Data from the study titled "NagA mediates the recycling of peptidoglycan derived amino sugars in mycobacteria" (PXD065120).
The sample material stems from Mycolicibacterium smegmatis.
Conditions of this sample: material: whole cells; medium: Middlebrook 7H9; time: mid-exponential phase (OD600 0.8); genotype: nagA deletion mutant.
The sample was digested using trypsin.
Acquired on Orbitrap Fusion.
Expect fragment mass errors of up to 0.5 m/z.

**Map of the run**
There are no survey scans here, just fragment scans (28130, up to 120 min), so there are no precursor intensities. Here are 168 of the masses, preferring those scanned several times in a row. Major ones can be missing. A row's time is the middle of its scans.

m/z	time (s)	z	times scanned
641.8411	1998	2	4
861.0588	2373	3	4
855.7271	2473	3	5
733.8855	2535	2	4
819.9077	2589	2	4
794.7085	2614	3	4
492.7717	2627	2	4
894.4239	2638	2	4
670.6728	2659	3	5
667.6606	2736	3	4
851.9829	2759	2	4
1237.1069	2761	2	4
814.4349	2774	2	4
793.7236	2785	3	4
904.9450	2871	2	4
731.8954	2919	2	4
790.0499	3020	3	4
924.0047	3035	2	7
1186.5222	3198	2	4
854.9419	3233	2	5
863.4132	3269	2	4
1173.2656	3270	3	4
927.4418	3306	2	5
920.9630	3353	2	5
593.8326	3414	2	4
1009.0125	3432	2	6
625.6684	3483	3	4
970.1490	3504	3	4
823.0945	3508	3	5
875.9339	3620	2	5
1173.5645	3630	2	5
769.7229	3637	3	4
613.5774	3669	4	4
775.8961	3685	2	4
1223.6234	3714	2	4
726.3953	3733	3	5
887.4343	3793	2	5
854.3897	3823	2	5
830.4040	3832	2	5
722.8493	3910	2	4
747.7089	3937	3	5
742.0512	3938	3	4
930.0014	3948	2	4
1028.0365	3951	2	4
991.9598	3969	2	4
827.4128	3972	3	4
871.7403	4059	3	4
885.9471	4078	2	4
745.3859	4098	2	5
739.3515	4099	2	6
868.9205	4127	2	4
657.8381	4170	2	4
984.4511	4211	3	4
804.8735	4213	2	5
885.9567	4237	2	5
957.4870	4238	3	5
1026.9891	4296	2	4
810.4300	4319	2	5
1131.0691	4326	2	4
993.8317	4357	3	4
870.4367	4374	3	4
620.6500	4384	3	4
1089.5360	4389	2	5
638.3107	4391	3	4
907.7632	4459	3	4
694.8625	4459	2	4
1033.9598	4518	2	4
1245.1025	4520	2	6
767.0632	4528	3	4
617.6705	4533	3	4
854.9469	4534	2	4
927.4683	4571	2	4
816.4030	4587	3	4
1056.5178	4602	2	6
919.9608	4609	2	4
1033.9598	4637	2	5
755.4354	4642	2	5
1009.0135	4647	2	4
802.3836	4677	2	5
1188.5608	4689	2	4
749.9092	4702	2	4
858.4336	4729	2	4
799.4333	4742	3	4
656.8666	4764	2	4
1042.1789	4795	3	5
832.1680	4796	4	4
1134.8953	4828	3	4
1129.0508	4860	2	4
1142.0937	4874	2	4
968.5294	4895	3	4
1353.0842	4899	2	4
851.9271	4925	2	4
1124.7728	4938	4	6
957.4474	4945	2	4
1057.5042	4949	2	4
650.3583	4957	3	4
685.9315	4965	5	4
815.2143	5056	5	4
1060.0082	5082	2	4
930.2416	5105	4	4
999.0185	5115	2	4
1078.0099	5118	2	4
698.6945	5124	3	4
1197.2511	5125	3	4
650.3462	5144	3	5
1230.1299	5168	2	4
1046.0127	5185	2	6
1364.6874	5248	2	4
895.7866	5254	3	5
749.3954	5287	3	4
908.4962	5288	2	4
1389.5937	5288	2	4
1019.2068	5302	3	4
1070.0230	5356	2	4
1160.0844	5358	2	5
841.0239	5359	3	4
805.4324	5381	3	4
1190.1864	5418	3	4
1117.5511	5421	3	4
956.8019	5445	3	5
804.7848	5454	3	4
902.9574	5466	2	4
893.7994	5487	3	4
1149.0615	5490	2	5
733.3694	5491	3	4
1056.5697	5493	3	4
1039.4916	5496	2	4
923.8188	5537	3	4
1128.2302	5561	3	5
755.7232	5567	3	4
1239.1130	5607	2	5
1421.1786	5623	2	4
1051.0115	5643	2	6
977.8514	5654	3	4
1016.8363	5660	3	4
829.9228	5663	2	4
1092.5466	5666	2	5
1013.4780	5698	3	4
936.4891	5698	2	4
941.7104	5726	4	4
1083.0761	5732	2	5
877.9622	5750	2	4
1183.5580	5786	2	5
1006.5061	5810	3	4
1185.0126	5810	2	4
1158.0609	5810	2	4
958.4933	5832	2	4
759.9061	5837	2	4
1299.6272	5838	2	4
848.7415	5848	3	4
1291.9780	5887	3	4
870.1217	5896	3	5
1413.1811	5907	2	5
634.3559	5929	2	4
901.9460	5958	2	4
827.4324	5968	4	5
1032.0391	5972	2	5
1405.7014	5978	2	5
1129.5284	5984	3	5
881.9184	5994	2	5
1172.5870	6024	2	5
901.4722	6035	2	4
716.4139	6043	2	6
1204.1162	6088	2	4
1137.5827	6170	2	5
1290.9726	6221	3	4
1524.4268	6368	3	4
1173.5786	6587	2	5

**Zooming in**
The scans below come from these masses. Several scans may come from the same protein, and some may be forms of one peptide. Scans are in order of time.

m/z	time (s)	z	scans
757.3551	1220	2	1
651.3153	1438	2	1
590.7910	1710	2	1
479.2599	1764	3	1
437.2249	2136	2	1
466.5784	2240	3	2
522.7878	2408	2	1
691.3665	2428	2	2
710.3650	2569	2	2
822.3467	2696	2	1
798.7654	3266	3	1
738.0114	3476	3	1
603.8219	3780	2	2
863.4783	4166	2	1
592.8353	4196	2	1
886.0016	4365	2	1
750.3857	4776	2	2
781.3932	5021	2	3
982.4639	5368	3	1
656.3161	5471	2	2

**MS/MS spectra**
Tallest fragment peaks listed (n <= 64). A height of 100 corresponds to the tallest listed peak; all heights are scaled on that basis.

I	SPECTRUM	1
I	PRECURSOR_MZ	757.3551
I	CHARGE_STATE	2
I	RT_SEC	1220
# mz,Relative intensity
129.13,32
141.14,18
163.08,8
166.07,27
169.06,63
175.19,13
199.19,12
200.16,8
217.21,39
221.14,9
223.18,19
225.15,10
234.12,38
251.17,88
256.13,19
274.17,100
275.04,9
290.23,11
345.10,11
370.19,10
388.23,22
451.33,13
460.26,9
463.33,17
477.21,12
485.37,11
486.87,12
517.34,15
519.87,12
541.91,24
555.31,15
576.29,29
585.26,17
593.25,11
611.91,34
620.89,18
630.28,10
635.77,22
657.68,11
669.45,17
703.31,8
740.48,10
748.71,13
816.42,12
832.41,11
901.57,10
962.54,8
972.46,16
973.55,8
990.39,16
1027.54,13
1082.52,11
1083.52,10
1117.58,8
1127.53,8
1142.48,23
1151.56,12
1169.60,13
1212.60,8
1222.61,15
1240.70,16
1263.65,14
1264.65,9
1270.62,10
Match: IHHELGEHESAPAS (very high)
Fragment annotation: 274.17 [y3 +PAS], 345.10 [y4 +A], 1263.65 [y12], 251.17 [b2 +IH], 388.23 [b3 +H], 517.34 [b4 +E], 630.28 [b5 +L], 816.42 [b7 +GE], 1082.52 [b9 +HE], 541.91 [b9++], 1169.60 [b10 +S], 1240.70 [b11 +A], 256.13 [y3-H2O], 370.19 [b3-H2O], 1151.56 [b10-H2O], 1222.61 [b11-H2O], 611.91 [b11-H2O++], 223.18 [a2], 1212.60 [a11], 669.45 [b6-H2O or b12++], 1264.65 [y12 iso1]

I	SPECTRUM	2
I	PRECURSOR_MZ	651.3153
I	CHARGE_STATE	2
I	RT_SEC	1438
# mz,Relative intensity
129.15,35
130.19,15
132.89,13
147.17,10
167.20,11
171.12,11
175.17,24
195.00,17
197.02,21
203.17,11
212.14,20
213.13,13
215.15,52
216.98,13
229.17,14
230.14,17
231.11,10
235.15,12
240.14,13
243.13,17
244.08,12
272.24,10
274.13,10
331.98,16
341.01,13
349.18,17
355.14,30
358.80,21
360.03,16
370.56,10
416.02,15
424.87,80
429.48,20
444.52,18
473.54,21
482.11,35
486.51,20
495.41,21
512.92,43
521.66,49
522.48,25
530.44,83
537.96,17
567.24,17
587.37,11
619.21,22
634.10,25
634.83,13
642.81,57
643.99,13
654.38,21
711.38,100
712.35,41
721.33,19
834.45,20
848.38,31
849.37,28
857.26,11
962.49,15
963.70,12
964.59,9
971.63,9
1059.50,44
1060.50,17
Match: ELPNHGSSTGFR (very high)
Fragment annotation: 175.17 [y1 +R], 567.24 [y5], 654.38 [y6 +S], 711.38 [y7 +G], 848.38 [y8 +H], 424.87 [y8++], 962.49 [y9 +N], 482.11 [y9++], 1059.50 [y10 +P], 530.44 [y10++], 243.13 [b2 +EL], 215.15 [a2], 642.81 [precursor-H2O++], 712.35 [y7 iso1], 1060.50 [y10 iso1]

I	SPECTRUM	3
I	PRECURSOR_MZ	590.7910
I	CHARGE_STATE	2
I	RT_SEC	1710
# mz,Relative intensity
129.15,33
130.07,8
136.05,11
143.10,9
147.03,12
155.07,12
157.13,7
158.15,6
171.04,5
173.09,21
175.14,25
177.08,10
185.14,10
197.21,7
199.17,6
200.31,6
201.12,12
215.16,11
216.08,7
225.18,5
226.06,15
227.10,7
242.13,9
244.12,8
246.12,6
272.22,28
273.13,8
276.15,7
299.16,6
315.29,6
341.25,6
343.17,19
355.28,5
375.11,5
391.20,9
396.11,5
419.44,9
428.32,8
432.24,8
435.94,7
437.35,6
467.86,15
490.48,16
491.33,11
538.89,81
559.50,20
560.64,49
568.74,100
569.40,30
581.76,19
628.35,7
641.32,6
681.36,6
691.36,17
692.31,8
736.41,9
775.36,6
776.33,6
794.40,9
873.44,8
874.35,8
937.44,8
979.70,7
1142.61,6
Match: ATAC[Carbamidomethyl]RMLMAR (very high)
Fragment annotation: 175.14 [y1 +R], 246.12 [y2 +A], 490.48 [y4 +LM], 937.44 [y7 +C[Carbamidomethyl]RM], 173.09 [b2 +AT], 244.12 [b3 +A], 691.36 [b6 +C[Carbamidomethyl]RM], 157.13 [y1-H2O], 155.07 [b2-H2O], 226.06 [b3-H2O], 581.76 [precursor-H2O++], 692.31 [b6 iso1]

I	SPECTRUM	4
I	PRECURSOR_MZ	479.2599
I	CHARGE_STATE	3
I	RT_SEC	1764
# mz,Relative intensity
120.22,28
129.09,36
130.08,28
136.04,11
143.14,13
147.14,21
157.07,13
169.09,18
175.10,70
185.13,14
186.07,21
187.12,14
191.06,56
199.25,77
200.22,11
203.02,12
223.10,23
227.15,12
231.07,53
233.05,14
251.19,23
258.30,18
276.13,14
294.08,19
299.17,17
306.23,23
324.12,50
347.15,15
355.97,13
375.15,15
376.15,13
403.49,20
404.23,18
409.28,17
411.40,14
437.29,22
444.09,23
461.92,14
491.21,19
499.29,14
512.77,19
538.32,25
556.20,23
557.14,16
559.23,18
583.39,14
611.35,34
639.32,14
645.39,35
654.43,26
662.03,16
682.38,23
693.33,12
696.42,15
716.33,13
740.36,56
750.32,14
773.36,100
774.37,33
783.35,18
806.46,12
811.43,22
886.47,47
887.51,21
Match: IIGEHLGAGPSGATR (very high)
Fragment annotation: 175.10 [y1 +R], 276.13 [y2 +T], 347.15 [y3 +A], 404.23 [y4 +G], 491.21 [y5 +S], 645.39 [y7 +GP], 716.33 [y8 +A], 773.36 [y9 +G], 886.47 [y10 +L], 444.09 [y10++], 662.03 [y14++], 227.15 [b2 +II], 157.07 [y1-H2O], 199.25 [a2], 774.37 [y9 iso1], 887.51 [y10 iso1]

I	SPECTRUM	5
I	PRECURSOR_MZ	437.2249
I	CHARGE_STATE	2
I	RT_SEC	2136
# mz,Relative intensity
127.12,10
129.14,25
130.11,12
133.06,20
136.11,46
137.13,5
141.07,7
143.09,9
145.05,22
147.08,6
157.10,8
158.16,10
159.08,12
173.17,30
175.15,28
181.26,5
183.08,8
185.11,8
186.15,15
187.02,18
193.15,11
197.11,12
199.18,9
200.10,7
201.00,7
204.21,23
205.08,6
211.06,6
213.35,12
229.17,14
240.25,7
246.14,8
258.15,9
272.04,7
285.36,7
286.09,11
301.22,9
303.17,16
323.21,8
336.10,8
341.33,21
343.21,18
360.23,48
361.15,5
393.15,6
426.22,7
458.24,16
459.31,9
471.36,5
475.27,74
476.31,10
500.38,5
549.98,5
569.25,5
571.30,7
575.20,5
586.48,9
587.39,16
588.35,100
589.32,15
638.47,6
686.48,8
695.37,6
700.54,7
Match: DGLLDNAR (very high)
Fragment annotation: 175.15 [y1 +R], 246.14 [y2 +A], 360.23 [y3 +N], 475.27 [y4 +D], 588.35 [y5 +L], 173.17 [b2 +DG], 286.09 [b3 +L], 157.10 [y1-H2O], 158.16 [y1-NH3], 343.21 [y3-NH3], 458.24 [y4-NH3], 571.30 [y5-NH3], 145.05 [a2], 258.15 [a3], 229.17 [y2-NH3 or y4-H2O++], 361.15 [y3 iso1], 476.31 [y4 iso1], 589.32 [y5 iso1]

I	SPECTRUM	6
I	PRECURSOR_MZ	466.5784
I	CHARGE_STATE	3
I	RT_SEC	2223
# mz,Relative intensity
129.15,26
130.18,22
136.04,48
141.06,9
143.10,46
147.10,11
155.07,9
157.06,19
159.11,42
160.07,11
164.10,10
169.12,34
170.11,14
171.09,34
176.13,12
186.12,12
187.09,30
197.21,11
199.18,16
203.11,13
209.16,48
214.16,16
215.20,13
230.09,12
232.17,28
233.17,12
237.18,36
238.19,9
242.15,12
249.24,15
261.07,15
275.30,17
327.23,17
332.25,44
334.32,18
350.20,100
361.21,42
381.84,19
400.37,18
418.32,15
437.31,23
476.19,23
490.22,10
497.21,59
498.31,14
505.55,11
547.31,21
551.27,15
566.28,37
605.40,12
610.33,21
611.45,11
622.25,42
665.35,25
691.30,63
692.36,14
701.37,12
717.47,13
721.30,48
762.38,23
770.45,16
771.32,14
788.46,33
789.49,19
Match: HVIM[Oxidation]LPSGADSVR (very high)
Fragment annotation: 361.21 [y3 +SVR], 476.19 [y4 +D], 547.31 [y5 +A], 691.30 [y7 +SG], 788.46 [y8 +P], 237.18 [b2 +HV], 350.20 [b3 +I], 497.21 [b4 +M[Oxidation]], 249.24 [b4++], 610.33 [b5 +L], 157.06 [y1-H2O], 209.16 [a2], 498.31 [b4 iso1], 611.45 [b5 iso1], 692.36 [y7 iso1], 789.49 [y8 iso1]

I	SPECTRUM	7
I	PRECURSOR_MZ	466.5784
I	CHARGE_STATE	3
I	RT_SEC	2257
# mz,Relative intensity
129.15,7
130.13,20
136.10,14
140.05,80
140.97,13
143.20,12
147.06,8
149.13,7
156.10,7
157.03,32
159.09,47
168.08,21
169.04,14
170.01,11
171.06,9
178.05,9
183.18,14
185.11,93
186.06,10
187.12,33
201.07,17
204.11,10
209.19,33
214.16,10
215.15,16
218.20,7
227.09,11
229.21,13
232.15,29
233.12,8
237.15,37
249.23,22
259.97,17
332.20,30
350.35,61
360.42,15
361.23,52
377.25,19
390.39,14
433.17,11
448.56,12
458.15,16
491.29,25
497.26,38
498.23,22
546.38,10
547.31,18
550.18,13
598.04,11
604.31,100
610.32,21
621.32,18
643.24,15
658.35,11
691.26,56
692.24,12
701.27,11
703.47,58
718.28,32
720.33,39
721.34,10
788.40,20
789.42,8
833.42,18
Same precursor as scan 6. Shared peaks include scan 6's b3, b4, b4++, b5, y3, y5, y7 and y8.
Match: HVIM[Oxidation]LPSGADSVR (very high)
Fragment annotation: 361.23 [y3 +SVR], 547.31 [y5 +AD], 604.31 [y6 +G], 691.26 [y7 +S], 788.40 [y8 +P], 237.15 [b2 +HV], 350.35 [b3 +I], 497.26 [b4 +M[Oxidation]], 249.23 [b4++], 610.32 [b5 +L], 157.03 [y1-H2O], 332.20 [b3-H2O], 833.42 [b8-H2O], 209.19 [a2], 692.24 [y7 iso1], 789.42 [y8 iso1]

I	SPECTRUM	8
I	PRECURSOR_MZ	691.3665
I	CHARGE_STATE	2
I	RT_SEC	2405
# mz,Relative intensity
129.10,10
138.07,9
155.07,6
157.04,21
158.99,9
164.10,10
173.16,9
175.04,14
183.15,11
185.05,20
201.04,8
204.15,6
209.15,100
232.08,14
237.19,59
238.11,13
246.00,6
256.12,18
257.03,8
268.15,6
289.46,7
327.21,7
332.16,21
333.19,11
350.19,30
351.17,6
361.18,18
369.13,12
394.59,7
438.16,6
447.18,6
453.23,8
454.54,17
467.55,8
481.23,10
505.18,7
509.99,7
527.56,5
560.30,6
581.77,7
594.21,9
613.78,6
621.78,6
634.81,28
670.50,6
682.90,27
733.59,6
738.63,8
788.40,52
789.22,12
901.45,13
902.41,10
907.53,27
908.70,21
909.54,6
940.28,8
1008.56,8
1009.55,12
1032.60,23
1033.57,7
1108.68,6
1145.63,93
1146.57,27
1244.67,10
Against scan 6, the neutral mass is about 15.99 Da lighter. Recurring here: scan 6's b2, b3, y3 and y8. Moved by the same mass: that scan's b4 to 481.23, b5 to 594.21.
Match: HVIMLPSGADSVR (very high)
Fragment annotation: 175.04 [y1 +R], 361.18 [y3 +SV], 788.40 [y8], 901.45 [y9 +L], 1032.60 [y10 +M], 1145.63 [y11 +I], 1244.67 [y12 +V], 237.19 [b2 +HV], 350.19 [b3 +I], 481.23 [b4 +M], 594.21 [b5 +L], 1108.68 [b11], 157.04 [y1-H2O], 256.12 [y2-H2O], 613.78 [y12-H2O++], 332.16 [b3-H2O], 209.15 [a2], 453.23 [a4], 351.17 [b3 iso1], 789.22 [y8 iso1], 1033.57 [y10 iso1], 1146.57 [y11 iso1]

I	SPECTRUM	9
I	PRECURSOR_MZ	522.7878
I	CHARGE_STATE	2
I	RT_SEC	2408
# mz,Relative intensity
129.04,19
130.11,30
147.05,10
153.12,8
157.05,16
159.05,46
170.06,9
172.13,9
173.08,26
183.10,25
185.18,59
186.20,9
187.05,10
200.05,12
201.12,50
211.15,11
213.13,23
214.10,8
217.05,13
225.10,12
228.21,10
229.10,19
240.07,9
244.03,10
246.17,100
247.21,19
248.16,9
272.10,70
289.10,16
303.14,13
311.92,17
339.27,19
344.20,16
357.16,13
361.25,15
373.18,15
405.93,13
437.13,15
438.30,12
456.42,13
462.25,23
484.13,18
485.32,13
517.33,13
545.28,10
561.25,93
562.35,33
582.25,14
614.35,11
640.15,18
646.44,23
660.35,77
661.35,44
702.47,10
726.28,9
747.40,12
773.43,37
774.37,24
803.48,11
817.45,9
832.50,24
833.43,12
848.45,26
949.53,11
Match: GDVLVVTDAR (very high)
Fragment annotation: 246.17 [y2 +AR], 361.25 [y3 +D], 462.25 [y4 +T], 561.25 [y5 +V], 660.35 [y6 +V], 773.43 [y7 +L], 173.08 [b2 +GD], 272.10 [b3 +V], 157.05 [y1-H2O], 229.10 [y2-NH3], 244.03 [a3], 357.16 [a4], 562.35 [y5 iso1], 774.37 [y7 iso1]

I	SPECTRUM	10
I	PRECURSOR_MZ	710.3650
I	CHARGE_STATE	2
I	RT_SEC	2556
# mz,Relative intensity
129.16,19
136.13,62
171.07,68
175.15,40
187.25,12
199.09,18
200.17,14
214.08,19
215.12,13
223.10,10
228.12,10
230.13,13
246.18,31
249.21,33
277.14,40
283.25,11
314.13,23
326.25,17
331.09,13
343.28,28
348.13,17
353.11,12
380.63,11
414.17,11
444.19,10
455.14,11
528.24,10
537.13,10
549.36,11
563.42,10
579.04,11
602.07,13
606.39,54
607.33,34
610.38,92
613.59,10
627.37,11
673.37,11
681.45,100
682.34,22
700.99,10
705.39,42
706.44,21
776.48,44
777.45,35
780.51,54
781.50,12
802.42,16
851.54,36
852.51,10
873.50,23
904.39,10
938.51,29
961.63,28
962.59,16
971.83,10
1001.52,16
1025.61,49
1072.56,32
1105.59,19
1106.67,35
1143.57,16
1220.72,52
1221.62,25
Match: YLAAQAEAGAIDAR (very high)
Fragment annotation: 175.15 [y1 +R], 246.18 [y2 +A], 673.37 [y7], 802.42 [y8 +E], 873.50 [y9 +A], 1001.52 [y10 +Q], 1072.56 [y11 +A], 1143.57 [y12 +A], 277.14 [b2 +YL], 348.13 [b3 +A], 228.12 [y2-H2O], 343.28 [y3-H2O], 249.21 [a2]

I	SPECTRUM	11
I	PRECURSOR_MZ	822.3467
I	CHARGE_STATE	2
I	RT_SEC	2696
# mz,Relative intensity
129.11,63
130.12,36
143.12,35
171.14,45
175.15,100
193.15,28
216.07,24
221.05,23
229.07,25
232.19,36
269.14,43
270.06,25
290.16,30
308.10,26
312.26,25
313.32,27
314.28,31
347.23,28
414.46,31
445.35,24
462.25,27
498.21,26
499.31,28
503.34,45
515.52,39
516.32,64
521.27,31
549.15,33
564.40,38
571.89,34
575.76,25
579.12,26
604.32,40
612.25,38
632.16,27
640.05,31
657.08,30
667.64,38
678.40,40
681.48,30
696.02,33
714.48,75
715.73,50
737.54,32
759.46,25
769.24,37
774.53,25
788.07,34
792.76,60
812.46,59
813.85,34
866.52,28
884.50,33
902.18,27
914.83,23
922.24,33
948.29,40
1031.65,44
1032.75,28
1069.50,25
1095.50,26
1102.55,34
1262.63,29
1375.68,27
Match: GLM[Oxidation]C[Carbamidomethyl]AFSM[Oxidation]PTPEDR (very high)
Fragment annotation: 175.15 [y1 +R], 516.32 [y4 +PED], 714.48 [y6 +PT], 948.29 [y8 +SM[Oxidation]], 1095.50 [y9 +F], 737.54 [y12++ +M[Oxidation]C[Carbamidomethyl]A], 171.14 [b2 +GL], 549.15 [b5 +M[Oxidation]C[Carbamidomethyl]A], 498.21 [y4-H2O], 499.31 [y4-NH3], 143.12 [a2], 290.16 [y2 or a3]

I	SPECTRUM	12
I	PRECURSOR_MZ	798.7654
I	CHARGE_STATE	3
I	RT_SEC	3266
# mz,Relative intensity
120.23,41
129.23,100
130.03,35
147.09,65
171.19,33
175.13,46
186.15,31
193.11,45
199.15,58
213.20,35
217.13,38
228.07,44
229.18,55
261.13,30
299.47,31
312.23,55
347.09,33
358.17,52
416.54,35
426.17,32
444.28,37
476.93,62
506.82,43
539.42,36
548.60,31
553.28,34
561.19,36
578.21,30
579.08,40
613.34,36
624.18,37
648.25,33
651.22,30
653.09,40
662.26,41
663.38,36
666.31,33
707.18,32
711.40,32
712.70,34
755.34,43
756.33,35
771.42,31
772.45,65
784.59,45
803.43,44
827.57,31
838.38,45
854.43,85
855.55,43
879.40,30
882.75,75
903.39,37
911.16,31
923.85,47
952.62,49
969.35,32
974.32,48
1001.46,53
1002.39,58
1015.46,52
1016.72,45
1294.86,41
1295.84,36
Match: FAAGHAEAVFVSGPTPDVVAKPVK (high)
Fragment annotation: 147.09 [y1 +K], 855.55 [y8], 952.62 [y9 +P], 1294.86 [y13], 648.25 [y13++], 771.42 [y15++ +FV], 347.09 [b4], 755.34 [b8], 854.43 [b9 +V], 1001.46 [b10 +F], 666.31 [b7-H2O], 1295.84 [y13 iso1]

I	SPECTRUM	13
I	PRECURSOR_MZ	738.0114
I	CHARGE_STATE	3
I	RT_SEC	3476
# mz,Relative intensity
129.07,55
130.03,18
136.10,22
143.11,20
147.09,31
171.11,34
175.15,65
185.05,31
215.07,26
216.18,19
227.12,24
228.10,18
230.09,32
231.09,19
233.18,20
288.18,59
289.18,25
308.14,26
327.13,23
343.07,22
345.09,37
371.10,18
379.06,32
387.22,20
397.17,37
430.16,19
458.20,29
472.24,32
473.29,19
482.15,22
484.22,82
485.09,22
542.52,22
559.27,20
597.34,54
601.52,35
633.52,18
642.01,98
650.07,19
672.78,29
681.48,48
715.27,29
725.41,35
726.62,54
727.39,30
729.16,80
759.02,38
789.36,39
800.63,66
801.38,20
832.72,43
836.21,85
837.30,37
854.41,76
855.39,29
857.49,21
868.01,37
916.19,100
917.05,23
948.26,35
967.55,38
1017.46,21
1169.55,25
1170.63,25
Match: GLM[Oxidation]C[Carbamidomethyl]AFSM[Oxidation]PTPEDRDALIR (very high)
Fragment annotation: 175.15 [y1 +R], 288.18 [y2 +I], 472.24 [y4 +AL], 642.01 [y11++], 715.27 [y12++ +M[Oxidation]], 759.02 [y13++ +S], 832.72 [y14++ +F], 868.01 [y15++ +A], 948.26 [y16++ +C[Carbamidomethyl]], 681.48 [y17+++ +M[Oxidation]], 171.11 [b2 +GL], 143.11 [a2]

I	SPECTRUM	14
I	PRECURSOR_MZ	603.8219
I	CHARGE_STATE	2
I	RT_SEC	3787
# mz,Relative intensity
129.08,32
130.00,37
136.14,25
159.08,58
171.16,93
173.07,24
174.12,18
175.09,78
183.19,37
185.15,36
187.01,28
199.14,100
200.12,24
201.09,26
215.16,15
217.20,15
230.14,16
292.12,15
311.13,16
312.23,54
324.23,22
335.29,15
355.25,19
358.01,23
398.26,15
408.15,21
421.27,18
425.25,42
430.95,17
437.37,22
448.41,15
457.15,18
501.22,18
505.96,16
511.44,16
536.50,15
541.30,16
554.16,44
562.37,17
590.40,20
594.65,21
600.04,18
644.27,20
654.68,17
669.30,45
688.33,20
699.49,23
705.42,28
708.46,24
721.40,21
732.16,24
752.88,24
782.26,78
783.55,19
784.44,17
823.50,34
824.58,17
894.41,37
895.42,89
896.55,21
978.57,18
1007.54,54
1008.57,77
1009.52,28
Match: TPLLLDEYSR (very high)
Fragment annotation: 175.09 [y1 +R], 554.16 [y4 +EYS], 669.30 [y5 +D], 335.29 [y5++], 782.26 [y6 +L], 895.42 [y7 +L], 448.41 [y7++], 1008.57 [y8 +L], 199.14 [b2 +TP], 312.23 [b3 +L], 171.16 [a2], 425.25 [y3 or b4], 594.65 [precursor-H2O++], 136.14 [imm(Y)], 896.55 [y7 iso1], 1009.52 [y8 iso1]

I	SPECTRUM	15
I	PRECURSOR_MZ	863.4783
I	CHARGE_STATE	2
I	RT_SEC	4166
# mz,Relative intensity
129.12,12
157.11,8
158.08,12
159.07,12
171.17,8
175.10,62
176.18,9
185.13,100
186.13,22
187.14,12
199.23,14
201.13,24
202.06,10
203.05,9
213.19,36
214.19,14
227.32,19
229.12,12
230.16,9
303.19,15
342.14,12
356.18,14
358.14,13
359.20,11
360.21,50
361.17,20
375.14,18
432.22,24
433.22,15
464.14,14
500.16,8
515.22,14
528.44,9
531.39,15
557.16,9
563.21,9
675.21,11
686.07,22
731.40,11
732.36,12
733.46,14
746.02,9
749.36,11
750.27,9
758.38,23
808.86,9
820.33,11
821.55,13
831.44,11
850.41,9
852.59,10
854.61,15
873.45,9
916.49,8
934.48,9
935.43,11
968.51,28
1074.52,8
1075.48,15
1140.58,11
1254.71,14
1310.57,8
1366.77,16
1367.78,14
Match: ILEVIERDGLLDNAR (very high)
Fragment annotation: 175.10 [y1 +R], 360.21 [y3 +NA], 758.38 [y7], 873.45 [y8 +D], 515.22 [y9++ +R], 686.07 [y12++ +VIE], 356.18 [b3 +ILE], 968.51 [b8], 1366.77 [b12], 157.11 [y1-H2O], 158.08 [y1-NH3], 229.12 [y2-NH3], 342.14 [y3-H2O], 1140.58 [y10-H2O], 199.23 [a2], 854.61 [precursor-H2O++], 1367.78 [b12 iso1]

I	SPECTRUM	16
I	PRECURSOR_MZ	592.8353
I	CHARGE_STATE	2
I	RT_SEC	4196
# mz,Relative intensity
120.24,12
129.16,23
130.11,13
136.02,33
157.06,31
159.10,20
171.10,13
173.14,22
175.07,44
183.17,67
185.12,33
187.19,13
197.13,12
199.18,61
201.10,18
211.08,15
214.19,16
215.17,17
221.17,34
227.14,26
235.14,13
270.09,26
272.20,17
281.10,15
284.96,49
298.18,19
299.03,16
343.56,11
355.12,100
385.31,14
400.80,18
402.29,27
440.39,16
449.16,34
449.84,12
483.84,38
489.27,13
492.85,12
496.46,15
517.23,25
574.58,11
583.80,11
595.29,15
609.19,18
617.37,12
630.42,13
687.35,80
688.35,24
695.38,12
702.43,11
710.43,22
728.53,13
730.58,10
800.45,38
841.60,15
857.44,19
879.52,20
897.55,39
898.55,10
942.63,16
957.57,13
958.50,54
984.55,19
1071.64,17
Match: LSSPIGLDLGGR (very high)
Fragment annotation: 175.07 [y1 +R], 402.29 [y4 +LGG], 517.23 [y5 +D], 630.42 [y6 +L], 687.35 [y7 +G], 800.45 [y8 +I], 400.80 [y8++], 897.55 [y9 +P], 449.16 [y9++], 984.55 [y10 +S], 492.85 [y10++], 1071.64 [y11 +S], 201.10 [b2 +LS], 385.31 [b4 +SP], 157.06 [y1-H2O], 214.19 [y2-H2O], 879.52 [y9-H2O], 183.17 [b2-H2O], 270.09 [b3-H2O], 173.14 [a2], 583.80 [precursor-H2O++], 688.35 [y7 iso1], 898.55 [y9 iso1]

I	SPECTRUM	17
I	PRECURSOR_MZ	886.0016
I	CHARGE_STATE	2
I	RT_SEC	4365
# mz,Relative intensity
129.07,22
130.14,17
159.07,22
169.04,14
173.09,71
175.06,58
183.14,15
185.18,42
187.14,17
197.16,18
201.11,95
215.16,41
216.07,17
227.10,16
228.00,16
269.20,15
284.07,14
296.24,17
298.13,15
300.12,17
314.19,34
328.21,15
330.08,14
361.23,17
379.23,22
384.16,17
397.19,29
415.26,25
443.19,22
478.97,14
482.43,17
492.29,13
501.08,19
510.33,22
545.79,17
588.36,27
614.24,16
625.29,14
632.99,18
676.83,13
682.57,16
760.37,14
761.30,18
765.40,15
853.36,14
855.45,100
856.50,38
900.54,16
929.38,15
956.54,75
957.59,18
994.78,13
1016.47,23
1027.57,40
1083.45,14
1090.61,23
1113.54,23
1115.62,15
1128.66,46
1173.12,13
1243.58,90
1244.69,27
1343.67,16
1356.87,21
Match: TVLTIDTATPAVSAGVVR (very high)
Fragment annotation: 175.06 [y1 +R], 588.36 [y6], 855.45 [y9 +PAV], 956.54 [y10 +T], 478.97 [y10++], 1027.57 [y11 +A], 1128.66 [y12 +T], 1243.58 [y13 +D], 1356.87 [y14 +I], 201.11 [b2 +TV], 314.19 [b3 +L], 415.26 [b4 +T], 183.14 [b2-H2O], 296.24 [b3-H2O], 397.19 [b4-H2O], 510.33 [b5-H2O], 625.29 [b6-H2O], 173.09 [a2], 856.50 [y9 iso1], 957.59 [y10 iso1], 1244.69 [y13 iso1]

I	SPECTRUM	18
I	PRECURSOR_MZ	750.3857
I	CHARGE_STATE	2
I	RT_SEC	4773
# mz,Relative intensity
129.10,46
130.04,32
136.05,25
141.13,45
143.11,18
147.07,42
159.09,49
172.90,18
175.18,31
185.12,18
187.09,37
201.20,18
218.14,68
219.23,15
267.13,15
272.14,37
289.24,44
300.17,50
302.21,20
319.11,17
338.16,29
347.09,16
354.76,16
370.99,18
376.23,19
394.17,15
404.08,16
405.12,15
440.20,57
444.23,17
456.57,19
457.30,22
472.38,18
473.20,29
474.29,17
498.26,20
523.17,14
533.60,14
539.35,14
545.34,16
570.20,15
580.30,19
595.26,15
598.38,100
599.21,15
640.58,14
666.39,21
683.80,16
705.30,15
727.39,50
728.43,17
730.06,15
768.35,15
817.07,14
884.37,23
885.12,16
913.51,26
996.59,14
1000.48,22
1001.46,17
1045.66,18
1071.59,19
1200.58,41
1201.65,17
Match: LWEASWEPGAVVR (very high)
Fragment annotation: 175.18 [y1 +R], 444.23 [y4 +AVV], 598.38 [y6 +PG], 727.39 [y7 +E], 913.51 [y8 +W], 457.30 [y8++], 1000.48 [y9 +S], 1071.59 [y10 +A], 1200.58 [y11 +E], 300.17 [b2 +LW], 884.37 [b7-H2O], 272.14 [a2], 159.09 [imm(W)], 599.21 [y6 iso1], 728.43 [y7 iso1], 1001.46 [y9 iso1], 1201.65 [y11 iso1]

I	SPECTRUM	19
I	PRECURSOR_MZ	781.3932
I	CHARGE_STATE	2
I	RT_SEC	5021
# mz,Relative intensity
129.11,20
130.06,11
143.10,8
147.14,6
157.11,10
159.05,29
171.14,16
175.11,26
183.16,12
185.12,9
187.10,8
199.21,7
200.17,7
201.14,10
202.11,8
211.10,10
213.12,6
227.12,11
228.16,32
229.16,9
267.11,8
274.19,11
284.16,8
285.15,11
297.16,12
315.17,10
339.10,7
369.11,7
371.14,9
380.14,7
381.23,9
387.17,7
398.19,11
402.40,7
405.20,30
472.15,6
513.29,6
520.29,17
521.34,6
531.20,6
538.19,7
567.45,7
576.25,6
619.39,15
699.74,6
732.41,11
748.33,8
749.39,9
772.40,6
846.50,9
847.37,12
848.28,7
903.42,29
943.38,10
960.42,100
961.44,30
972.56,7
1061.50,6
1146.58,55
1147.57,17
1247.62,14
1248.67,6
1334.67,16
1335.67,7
Match: INSTWGGNLVDMVR (very high)
Fragment annotation: 175.11 [y1 +R], 274.19 [y2 +V], 405.20 [y3 +M], 520.29 [y4 +D], 619.39 [y5 +V], 732.41 [y6 +L], 846.50 [y7 +N], 903.42 [y8 +G], 960.42 [y9 +G], 1146.58 [y10 +W], 1247.62 [y11 +T], 1334.67 [y12 +S], 228.16 [b2 +IN], 315.17 [b3 +S], 943.38 [b9], 157.11 [y1-H2O], 387.17 [y3-H2O], 211.10 [b2-NH3], 297.16 [b3-H2O], 398.19 [b4-H2O], 772.40 [precursor-H2O++], 159.05 [imm(W)], 521.34 [y4 iso1], 961.44 [y9 iso1], 1147.57 [y10 iso1], 1248.67 [y11 iso1], 1335.67 [y12 iso1]

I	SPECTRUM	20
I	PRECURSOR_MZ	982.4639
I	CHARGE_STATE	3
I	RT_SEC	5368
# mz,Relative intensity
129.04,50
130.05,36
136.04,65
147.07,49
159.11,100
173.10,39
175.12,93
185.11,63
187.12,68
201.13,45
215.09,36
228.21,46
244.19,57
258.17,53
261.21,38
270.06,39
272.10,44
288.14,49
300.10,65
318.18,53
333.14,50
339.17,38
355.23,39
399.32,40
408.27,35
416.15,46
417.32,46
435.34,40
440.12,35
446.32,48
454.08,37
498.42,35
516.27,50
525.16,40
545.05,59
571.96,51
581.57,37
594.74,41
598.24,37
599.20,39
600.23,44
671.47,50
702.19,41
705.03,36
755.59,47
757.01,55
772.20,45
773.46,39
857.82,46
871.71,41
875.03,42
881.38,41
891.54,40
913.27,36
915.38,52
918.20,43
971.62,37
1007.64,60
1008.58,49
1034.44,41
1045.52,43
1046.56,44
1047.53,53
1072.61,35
Match: QGADGQGGPPDHPTEVFERIGDSGPATPR (high)
Fragment annotation: 175.12 [y1 +R], 272.10 [y2 +P], 598.24 [y6]

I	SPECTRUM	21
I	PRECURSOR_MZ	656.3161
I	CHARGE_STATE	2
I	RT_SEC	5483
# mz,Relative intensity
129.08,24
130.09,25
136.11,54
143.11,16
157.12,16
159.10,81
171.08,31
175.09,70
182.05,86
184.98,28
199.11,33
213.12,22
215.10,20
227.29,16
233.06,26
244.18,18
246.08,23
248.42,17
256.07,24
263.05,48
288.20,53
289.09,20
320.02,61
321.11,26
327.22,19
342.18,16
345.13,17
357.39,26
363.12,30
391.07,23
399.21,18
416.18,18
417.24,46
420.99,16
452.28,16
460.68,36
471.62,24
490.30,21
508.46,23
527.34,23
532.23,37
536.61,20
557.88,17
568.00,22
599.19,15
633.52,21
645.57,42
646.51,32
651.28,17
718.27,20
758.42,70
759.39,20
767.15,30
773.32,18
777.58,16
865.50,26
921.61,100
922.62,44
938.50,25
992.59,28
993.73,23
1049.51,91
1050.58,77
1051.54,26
Match: DM[Oxidation]GAYLLDELR (very high)
Fragment annotation: 175.09 [y1 +R], 288.20 [y2 +L], 417.24 [y3 +E], 532.23 [y4 +D], 758.42 [y6 +LL], 921.61 [y7 +Y], 992.59 [y8 +A], 1049.51 [y9 +G], 263.05 [b2 +DM[Oxidation]], 320.02 [b3 +G], 391.07 [b4 +A], 157.12 [y1-H2O], 399.21 [y3-H2O], 363.12 [a4], 136.11 [imm(Y)], 759.39 [y6 iso1], 922.62 [y7 iso1], 1050.58 [y9 iso1]

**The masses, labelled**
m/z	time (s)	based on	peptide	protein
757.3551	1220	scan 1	IHHELGEHESAPAS	Xanthine dehydrogenase (A0QQG1)
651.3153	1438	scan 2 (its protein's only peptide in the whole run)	ELPNHGSSTGFR	SnoaL-like domain-containing protein (A0R741) (rests on one peptide)
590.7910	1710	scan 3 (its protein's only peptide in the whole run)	ATAC[Carbamidomethyl]RMLMAR	Uncharacterized protein (I7F7X8) (rests on one peptide)
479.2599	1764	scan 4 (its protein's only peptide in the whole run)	IIGEHLGAGPSGATR	ABC transporter, permease (I7FHR6) (rests on one peptide)
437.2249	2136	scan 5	DGLLDNAR	lat
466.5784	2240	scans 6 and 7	HVIM[Oxidation]LPSGADSVR	lat
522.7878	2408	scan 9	GDVLVVTDAR	Peptidase M22 glycoprotease (I7FGN3)
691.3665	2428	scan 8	HVIMLPSGADSVR	lat
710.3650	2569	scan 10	YLAAQAEAGAIDAR	Xanthine dehydrogenase (A0QQG1)
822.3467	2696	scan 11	GLM[Oxidation]C[Carbamidomethyl]AFSM[Oxidation]PTPEDR	lat
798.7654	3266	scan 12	FAAGHAEAVFVSGPTPDVVAKPVK	Xenobiotic compound monooxygenase, DszA family (I7FA90)
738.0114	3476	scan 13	GLM[Oxidation]C[Carbamidomethyl]AFSM[Oxidation]PTPEDRDALIR	lat
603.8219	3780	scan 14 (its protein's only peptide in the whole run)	TPLLLDEYSR	cysNC (rests on one peptide)
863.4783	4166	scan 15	ILEVIERDGLLDNAR	lat
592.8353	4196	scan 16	LSSPIGLDLGGR	Xanthine dehydrogenase (A0QQG1)
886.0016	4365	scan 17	TVLTIDTATPAVSAGVVR	Peptidase M22 glycoprotease (I7FGN3)
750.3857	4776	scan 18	LWEASWEPGAVVR	Xenobiotic compound monooxygenase, DszA family (I7FA90)
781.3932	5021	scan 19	INSTWGGNLVDMVR	lat
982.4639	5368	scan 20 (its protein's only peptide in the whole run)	QGADGQGGPPDHPTEVFERIGDSGPATPR	von Willebrand factor, type A (I7GBT4) (rests on one peptide)
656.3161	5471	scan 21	DM[Oxidation]GAYLLDELR	lat

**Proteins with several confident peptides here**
- Scans 1, 10 and 16: 3 peptides of Xanthine dehydrogenase (MSMEG_0743, A0QQG1). These scans cover residues 259-272, 330-341 and 373-386 of its 386 residues.
- Scans 5, 6, 7, 8, 11, 13, 15, 19 and 21: 7 peptides of L-lysine-epsilon aminotransferase (lat, I7FH82). These scans cover residues 333-346, 350-375, 392-410 and 416-428 of its 454 residues.
- Scans 9 and 17: 2 peptides of Peptidase M22 glycoprotease (MSMEI_1540, I7FGN3). These scans cover residues 8-25 and 116-125 of its 218 residues.
- Scans 12 and 18: 2 peptides of Xenobiotic compound monooxygenase, DszA family (MSMEI_1999, I7FA90). These scans cover residues 170-182 and 235-258 of its 454 residues.